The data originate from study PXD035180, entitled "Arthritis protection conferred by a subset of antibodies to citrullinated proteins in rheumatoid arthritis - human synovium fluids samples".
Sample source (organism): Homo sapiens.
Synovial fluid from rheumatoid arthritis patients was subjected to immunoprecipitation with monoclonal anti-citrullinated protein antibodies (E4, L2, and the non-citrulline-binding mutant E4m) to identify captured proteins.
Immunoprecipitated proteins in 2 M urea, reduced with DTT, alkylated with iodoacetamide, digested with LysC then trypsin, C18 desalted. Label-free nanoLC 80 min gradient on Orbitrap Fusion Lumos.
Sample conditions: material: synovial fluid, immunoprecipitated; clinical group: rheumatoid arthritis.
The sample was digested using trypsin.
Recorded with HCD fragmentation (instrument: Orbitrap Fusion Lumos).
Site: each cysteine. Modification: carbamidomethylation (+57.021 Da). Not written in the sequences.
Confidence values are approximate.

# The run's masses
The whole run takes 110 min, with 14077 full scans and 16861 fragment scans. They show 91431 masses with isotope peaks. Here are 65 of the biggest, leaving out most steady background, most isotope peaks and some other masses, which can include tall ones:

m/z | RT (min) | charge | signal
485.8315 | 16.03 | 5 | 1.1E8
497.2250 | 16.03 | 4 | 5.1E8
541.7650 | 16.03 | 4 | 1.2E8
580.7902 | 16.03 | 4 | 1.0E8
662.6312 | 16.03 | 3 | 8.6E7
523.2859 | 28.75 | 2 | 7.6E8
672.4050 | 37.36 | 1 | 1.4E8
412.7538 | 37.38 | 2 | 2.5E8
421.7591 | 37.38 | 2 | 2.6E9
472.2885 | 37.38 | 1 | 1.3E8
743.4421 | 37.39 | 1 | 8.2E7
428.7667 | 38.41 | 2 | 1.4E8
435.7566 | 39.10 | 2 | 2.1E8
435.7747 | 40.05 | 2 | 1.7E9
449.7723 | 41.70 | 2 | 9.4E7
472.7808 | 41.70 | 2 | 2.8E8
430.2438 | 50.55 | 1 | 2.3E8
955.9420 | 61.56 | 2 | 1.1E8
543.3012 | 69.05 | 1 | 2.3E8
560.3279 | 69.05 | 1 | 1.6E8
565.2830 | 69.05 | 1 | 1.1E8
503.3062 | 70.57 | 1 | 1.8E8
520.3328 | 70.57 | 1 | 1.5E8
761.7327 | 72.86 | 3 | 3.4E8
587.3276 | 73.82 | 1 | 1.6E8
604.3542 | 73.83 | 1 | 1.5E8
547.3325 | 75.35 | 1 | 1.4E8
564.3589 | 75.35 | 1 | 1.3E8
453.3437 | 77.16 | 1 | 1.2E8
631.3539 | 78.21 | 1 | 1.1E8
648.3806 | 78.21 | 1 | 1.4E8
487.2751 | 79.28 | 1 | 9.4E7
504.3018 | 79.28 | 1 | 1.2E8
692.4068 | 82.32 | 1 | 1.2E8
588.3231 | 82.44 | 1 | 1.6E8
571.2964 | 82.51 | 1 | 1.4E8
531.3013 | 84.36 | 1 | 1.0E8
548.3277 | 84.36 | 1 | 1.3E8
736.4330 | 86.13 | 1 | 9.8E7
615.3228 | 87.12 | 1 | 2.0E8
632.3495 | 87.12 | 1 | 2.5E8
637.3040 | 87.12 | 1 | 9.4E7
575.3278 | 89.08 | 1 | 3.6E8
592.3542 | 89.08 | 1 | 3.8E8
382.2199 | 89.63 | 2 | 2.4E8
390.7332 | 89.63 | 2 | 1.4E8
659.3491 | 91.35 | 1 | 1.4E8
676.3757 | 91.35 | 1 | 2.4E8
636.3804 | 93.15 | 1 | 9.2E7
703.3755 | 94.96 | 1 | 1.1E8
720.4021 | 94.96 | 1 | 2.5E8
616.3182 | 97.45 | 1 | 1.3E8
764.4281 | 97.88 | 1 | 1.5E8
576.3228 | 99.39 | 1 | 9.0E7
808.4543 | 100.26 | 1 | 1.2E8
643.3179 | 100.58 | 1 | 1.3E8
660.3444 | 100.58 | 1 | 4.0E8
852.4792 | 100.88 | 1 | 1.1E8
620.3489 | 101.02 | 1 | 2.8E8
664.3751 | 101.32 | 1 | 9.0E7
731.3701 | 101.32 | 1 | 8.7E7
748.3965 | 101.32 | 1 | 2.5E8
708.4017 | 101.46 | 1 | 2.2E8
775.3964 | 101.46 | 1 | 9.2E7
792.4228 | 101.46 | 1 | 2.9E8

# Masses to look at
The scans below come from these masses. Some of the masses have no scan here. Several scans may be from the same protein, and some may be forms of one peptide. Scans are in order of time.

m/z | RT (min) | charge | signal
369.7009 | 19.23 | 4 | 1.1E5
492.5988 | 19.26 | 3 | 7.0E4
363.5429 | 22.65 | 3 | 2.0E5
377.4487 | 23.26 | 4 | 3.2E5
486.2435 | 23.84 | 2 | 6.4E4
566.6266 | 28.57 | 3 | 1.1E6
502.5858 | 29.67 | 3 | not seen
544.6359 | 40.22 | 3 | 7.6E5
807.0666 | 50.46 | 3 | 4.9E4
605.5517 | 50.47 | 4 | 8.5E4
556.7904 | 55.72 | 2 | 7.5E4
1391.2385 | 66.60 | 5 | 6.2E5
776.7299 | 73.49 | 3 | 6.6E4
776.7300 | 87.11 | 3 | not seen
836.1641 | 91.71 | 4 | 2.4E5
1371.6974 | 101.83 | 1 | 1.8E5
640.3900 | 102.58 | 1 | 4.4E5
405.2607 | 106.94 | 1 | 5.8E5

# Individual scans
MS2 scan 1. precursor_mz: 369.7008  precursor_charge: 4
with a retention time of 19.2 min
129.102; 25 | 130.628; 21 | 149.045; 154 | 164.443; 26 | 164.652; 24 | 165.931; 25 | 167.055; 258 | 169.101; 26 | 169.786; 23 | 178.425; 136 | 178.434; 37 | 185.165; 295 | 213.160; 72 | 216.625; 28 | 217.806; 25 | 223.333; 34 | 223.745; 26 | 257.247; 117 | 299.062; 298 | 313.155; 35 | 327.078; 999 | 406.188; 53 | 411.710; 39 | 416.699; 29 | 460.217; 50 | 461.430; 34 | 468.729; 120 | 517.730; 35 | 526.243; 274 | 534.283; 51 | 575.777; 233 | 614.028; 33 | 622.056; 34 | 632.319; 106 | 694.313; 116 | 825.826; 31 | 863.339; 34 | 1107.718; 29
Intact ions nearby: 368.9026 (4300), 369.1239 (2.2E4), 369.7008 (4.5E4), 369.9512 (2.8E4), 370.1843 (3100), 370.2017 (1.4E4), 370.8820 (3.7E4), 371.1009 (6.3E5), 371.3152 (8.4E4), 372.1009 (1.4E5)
Peak labels: y3 +CAR = 406.188, y4 +K = 534.283, y5 +C = 694.313, y6²⁺ +K = 411.710, y7²⁺ +N = 468.729, y8²⁺ +D = 526.243, y9²⁺ +V = 575.777, y10²⁺ +L = 632.319, b2 +IV = 213.160, y7-NH3²⁺ = 460.217, y8-NH3²⁺ = 517.730, a2 = 185.165
Shortlist:
1. IVLVDNKCKCAR	99%

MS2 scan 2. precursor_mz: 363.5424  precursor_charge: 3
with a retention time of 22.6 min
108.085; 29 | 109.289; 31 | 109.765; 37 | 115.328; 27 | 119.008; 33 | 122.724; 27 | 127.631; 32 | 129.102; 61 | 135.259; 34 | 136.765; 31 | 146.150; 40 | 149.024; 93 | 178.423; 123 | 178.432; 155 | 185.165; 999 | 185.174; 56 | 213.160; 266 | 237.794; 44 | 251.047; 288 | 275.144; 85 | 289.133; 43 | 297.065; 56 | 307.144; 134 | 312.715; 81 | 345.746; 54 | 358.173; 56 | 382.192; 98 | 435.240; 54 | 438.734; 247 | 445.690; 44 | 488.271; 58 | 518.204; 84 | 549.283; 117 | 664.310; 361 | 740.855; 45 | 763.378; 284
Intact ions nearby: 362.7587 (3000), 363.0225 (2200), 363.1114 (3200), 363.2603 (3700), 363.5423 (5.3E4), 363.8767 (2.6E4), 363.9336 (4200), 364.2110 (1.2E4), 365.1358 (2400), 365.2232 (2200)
Compared with scan 1, this peptide measures about 387.17 Da lighter. Shared peaks include that scan's b2. Moved by the same mass, divided by the ion's charge: scan 1's y5 to 307.144 (y2 here), y7²⁺ to 275.144 (y4²⁺ here), y9²⁺ to 382.192 (y6²⁺ here), y10²⁺ to 438.734 (y7²⁺ here).
Peak labels: y2 +CK = 307.144, y3 +K = 435.240, y4 +N = 549.283, y4²⁺ = 275.144, y5 +D = 664.310, y6 +V = 763.378, y6²⁺ = 382.192, y7²⁺ +L = 438.734, y8²⁺ +V = 488.271, b2 +IV = 213.160, y1-H2O = 129.102, y2-H2O = 289.133, a2 = 185.165, internal-DNK = 358.173, internal-DNKC = 518.204
Shortlist:
1. IVLVDNKCK	99%

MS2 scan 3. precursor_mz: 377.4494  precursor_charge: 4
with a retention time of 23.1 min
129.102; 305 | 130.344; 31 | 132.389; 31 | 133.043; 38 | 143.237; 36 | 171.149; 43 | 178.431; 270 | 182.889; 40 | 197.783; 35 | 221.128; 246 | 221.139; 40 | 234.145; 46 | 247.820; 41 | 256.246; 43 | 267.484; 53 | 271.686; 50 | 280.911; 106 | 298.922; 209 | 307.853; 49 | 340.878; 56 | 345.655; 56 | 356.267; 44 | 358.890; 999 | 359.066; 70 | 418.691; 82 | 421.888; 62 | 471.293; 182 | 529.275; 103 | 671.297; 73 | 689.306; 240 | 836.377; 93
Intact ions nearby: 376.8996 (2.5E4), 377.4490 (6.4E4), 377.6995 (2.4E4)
Peak labels: y2 +SK = 234.145, y5 +GHT = 529.275, y6 +C = 689.306, y7 +F = 836.377, y7²⁺ = 418.691, y11³⁺ = 421.888, b5 = 471.293, y1-H2O = 129.102, y6-H2O = 671.297, imm C(cam) = 133.043
Shortlist:
1. SGVKVVTFCGHTSK	90%

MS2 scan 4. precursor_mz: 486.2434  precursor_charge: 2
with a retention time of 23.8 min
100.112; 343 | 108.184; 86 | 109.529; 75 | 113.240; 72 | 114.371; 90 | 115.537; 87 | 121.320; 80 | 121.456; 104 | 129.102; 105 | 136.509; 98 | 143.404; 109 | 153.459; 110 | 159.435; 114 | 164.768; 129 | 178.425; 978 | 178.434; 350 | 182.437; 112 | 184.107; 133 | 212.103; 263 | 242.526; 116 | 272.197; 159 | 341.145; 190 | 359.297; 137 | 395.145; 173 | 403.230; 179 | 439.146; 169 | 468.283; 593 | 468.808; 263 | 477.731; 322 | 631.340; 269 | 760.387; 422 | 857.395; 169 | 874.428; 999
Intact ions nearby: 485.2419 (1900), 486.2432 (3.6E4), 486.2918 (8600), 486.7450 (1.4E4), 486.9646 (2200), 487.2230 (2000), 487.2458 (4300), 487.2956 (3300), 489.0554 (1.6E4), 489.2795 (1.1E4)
Peak labels: y3 +VER = 403.230, y5 +DI = 631.340, y6 +E = 760.387, y7 +N = 874.428, b2 +PN = 212.103, b3 +E = 341.145, y7-NH3 = 857.395, b4-NH3 = 439.146, a2 = 184.107, precursor-NH3²⁺ = 477.731
Shortlist:
1. PNEDIVER	95%

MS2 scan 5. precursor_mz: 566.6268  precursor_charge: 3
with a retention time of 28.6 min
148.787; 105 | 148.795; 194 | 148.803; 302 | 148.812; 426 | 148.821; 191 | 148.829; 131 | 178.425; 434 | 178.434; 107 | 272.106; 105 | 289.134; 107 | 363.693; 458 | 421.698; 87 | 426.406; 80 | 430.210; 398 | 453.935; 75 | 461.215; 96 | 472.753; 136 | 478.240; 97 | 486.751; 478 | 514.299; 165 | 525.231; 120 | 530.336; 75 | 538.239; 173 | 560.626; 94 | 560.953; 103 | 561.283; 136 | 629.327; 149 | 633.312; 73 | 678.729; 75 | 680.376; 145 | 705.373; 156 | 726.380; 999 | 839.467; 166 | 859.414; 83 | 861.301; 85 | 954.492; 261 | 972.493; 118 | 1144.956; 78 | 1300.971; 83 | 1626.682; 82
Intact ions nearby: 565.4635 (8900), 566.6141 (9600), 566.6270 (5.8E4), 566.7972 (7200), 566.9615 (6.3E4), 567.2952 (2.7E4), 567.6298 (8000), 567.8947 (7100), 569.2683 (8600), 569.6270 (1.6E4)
Peak labels: y4 = 514.299, y5 +S(fo) = 629.327, y6 +P = 726.380, y6²⁺ = 363.693, y7 +L = 839.467, y8 +D = 954.492, y12²⁺ = 705.373, b2 +CK = 289.134, b7 = 859.414, b7²⁺ = 430.210, b8 +L = 972.493, b8²⁺ = 486.751, b2-NH3 = 272.106, b7-NH3²⁺ = 421.698, b8-NH3²⁺ = 478.240, precursor-H2O³⁺ = 560.626, precursor-NH3³⁺ = 560.953, precursor-NH3³⁺ isotope = 561.283
Shortlist:
1. CKVNNKDLPS(fo)PIER	40%

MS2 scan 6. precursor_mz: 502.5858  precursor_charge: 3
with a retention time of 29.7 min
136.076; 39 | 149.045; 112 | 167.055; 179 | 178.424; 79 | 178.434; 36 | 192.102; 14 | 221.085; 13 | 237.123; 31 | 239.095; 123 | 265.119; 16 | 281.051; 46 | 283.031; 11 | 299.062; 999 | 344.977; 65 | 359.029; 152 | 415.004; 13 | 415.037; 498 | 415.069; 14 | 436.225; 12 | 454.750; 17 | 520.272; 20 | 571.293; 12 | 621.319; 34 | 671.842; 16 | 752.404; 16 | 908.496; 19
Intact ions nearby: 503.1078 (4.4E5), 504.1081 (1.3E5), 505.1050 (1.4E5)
Peak labels: y6 = 752.404, y8 +GV = 908.496, y8²⁺ = 454.750, y9²⁺ +M = 520.272, y11²⁺ +TT = 621.319, y12²⁺ +T = 671.842, b2 +YT = 265.119, a2 = 237.123, imm Y = 136.076
Shortlist:
1. YTTTMGVNTYKAR	90%

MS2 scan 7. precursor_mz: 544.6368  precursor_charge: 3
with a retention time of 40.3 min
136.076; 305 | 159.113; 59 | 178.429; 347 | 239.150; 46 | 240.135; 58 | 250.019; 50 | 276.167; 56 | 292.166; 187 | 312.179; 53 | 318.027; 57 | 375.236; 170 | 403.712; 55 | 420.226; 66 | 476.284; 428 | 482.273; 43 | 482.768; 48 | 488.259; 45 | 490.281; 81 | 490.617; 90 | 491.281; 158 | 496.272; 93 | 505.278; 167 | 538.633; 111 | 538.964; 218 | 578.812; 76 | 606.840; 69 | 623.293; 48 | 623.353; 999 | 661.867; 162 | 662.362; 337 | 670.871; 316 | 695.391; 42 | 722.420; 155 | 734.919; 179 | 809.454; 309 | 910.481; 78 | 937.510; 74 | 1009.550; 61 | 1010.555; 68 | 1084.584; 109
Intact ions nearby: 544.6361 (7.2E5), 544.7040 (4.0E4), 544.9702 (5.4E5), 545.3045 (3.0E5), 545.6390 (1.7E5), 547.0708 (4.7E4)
Peak labels: y2 +TR = 276.167, y3 +V = 375.236, y4 +T = 476.284, y5 +F = 623.353, y5²⁺ = 312.179, y6 +V = 722.420, y7 +S = 809.454, y8 +Q = 937.510, y9 +F = 1084.584, y10²⁺ +K = 606.840, y11²⁺ +Q = 670.871, y12²⁺ +K = 734.919, y12³⁺ = 490.281, b2 +YK = 292.166, b3 +Q = 420.226, b5 +KF = 695.391, b7 +QS = 910.481, b8 +V = 1009.550, b8²⁺ = 505.278, b9²⁺ +F = 578.812, y11-H2O²⁺ = 661.867, y11-NH3²⁺ = 662.362, b6-NH3²⁺ = 403.712, b8-H2O²⁺ = 496.272, precursor-H2O³⁺ = 538.633, precursor-NH3³⁺ = 538.964, imm Y = 136.076, y12³⁺ isotope = 490.617, b8 isotope = 1010.555
Shortlist:
1. YKQKFQSVFTVTR	99%

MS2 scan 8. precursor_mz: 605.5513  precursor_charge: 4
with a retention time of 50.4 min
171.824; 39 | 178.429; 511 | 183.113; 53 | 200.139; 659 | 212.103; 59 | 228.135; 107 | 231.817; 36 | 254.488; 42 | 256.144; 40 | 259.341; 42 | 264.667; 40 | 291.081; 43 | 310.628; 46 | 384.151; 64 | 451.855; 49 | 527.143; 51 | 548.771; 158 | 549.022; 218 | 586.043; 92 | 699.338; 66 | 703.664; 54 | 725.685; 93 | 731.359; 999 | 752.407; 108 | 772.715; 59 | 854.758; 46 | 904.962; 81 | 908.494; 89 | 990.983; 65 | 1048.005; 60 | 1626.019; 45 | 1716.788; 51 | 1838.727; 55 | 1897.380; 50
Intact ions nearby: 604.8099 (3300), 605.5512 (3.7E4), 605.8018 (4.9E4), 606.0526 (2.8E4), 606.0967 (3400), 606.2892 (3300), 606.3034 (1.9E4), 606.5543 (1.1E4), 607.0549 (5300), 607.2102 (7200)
Peak labels: y6 = 752.407, y8 +GV = 908.494, y15²⁺ = 904.962, y17²⁺ +GD = 990.983, y18²⁺ +N = 1048.005, y19³⁺ +P = 731.359, y19⁴⁺ = 548.771, b2 +NL = 228.135, a2 = 200.139, internal-PN = 212.103, internal-PNGD = 384.151, y19⁴⁺ isotope = 549.022
Shortlist:
1. NLPNGDFRYTTTMGVNTYKAR	90%

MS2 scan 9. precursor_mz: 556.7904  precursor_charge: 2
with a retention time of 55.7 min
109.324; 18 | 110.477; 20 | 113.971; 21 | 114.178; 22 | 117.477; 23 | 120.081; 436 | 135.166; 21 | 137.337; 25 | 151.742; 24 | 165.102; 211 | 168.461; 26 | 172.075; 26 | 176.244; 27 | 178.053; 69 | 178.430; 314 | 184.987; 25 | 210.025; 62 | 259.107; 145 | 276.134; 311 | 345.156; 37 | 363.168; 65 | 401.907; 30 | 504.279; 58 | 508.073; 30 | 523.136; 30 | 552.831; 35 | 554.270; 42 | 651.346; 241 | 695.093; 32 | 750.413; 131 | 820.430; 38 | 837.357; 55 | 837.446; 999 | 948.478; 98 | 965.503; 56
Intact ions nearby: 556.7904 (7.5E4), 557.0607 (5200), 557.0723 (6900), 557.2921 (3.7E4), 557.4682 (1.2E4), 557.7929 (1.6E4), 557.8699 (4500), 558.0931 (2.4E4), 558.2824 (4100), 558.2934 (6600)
Peak labels: y4 = 504.279, y5 +F = 651.346, y6 +V = 750.413, y7 +S = 837.446, y8 +Q = 965.503, b2 +FQ = 276.134, b3 +S = 363.168, y7-NH3 = 820.430, y8-NH3 = 948.478, b2-NH3 = 259.107, b3-H2O = 345.156, imm F = 120.081
Shortlist:
1. FQSVFT(fo)VTR	45%
2. FQSVFTVT(fo)R	45%

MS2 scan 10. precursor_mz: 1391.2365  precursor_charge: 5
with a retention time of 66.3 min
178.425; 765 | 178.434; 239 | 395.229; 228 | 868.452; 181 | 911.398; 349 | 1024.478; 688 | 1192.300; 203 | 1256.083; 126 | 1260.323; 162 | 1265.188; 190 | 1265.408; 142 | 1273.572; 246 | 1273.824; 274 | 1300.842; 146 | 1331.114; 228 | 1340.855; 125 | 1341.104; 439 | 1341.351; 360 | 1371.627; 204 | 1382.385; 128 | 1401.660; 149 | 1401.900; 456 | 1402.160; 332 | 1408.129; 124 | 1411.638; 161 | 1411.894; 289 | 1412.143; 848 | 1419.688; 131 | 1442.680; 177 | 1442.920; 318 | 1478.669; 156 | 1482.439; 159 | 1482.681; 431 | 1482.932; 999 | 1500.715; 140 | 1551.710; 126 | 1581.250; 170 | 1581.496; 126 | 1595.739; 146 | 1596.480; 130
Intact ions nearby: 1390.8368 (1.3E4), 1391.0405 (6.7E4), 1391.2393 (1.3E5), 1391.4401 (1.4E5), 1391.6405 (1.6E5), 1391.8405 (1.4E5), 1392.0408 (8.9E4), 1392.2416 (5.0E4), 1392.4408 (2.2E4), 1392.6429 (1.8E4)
Peak labels: no ion series assigned
Shortlist: unassigned

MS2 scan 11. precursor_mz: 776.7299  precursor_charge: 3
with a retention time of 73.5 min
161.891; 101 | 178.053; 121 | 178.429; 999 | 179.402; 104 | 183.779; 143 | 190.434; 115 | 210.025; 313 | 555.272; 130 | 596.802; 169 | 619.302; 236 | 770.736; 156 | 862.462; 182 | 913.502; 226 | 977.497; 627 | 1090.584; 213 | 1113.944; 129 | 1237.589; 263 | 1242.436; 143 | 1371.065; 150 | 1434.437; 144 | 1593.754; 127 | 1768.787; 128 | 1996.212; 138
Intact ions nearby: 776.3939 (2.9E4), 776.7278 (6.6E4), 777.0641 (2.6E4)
Peak labels: no ion series assigned
Shortlist: none found

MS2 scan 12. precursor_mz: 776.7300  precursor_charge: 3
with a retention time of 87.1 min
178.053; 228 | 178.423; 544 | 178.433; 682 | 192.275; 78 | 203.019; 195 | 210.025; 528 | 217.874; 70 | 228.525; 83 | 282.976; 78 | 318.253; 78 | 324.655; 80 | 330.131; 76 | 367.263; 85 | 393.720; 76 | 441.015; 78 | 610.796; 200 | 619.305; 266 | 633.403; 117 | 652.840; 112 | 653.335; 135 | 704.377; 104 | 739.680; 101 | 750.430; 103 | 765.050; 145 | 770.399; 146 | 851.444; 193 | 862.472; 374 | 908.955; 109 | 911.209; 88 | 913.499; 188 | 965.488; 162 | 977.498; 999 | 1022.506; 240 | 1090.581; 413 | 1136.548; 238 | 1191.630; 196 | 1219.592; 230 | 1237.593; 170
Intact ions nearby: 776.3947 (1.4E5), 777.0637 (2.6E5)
Peak labels: no ion series assigned
Shortlist: no peptide assigned

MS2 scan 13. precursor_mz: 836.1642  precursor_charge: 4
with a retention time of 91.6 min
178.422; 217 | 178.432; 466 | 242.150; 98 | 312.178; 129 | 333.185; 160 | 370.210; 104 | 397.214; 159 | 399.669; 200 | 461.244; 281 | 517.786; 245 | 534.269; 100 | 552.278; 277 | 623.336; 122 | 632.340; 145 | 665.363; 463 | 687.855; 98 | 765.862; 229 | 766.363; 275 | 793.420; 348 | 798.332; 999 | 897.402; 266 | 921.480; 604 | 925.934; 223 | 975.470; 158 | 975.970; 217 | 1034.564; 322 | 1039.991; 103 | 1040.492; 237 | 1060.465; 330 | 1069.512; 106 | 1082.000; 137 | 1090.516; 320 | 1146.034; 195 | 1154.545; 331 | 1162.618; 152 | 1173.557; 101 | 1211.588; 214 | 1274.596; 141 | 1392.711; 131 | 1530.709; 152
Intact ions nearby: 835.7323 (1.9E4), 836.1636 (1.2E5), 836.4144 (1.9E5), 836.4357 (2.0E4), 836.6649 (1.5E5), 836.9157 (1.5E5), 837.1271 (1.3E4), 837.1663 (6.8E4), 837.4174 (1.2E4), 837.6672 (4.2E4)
Peak labels: y2 +HR = 312.178, y6 = 798.332, y6²⁺ = 399.669, y7 +V = 897.402, y8 +Y = 1060.465, y9 +L = 1173.557, y10 +T = 1274.596, y13 +GAQ = 1530.709, y13²⁺ = 765.862, y15²⁺ +YR(cit) = 925.934, y16²⁺ +V = 975.470, y17²⁺ +E = 1039.991, y18²⁺ +T = 1090.516, y19²⁺ +Q = 1154.545, b5 = 552.278, b6 +L = 665.363, b6²⁺ = 333.185, b7 +Q = 793.420, b7²⁺ = 397.214, b8 +Q = 921.480, b8²⁺ = 461.244, b9 +L = 1034.564, b9²⁺ = 517.786, b10 +Q = 1162.618, b11²⁺ +T = 632.340, b12 +E = 1392.711, y18-NH3²⁺ = 1082.000, y19-NH3²⁺ = 1146.034, b5-H2O = 534.269, b11-H2O²⁺ = 623.336, b12-H2O²⁺ = 687.855, internal-LQ = 242.150, internal-LQQ = 370.210, y13²⁺ isotope = 766.363, y16²⁺ isotope = 975.970, y17²⁺ isotope = 1040.492
Shortlist:
1. HLDSVLQQLQTEVYR(cit)GAQTLYVPNCDHR	90%

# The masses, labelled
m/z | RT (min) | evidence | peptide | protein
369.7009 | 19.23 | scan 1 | IVLVDNKCKCAR | JCHAIN
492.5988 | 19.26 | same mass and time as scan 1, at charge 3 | IVLVDNKCKCAR | JCHAIN
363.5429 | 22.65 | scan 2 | IVLVDNKCK | JCHAIN
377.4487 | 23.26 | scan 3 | SGVKVVTFCGHTSK | C1QC
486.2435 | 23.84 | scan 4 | PNEDIVER | JCHAIN
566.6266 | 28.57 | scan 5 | CKVNNKDLPS(fo)PIER (only a guess) | -
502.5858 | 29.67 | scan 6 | YTTTMGVNTYKAR | C1R
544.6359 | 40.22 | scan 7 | YKQKFQSVFTVTR | C1QC
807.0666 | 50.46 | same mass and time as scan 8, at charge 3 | NLPNGDFRYTTTMGVNTYKAR | C1R
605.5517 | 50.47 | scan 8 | NLPNGDFRYTTTMGVNTYKAR | C1R
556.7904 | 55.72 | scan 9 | FQSVFT(fo)VTR (site uncertain) | C1QC
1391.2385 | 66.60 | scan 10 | unknown | -
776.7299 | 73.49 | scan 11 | unknown | -
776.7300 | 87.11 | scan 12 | unknown | -
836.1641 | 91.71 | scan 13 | HLDSVLQQLQTEVYR(cit)GAQTLYVPNCDHR | IGFBP6
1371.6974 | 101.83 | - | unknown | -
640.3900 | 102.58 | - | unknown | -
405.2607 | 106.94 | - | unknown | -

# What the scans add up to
- Scans 1, 2 and 4: 3 peptides of Immunoglobulin J chain (JCHAIN, P01591). These scans cover residues 28-39 and 51-58 of its 159 residues.
- Scans 3, 7 and 9: 3 peptides of Complement C1q subcomponent subunit C (C1QC, P02747). These scans cover residues 114-126 and 185-198 of its 245 residues.
- Scans 6 and 8: 2 peptides of Complement C1r subcomponent (C1R, P00736). These scans cover residues 381-401 of its 705 residues.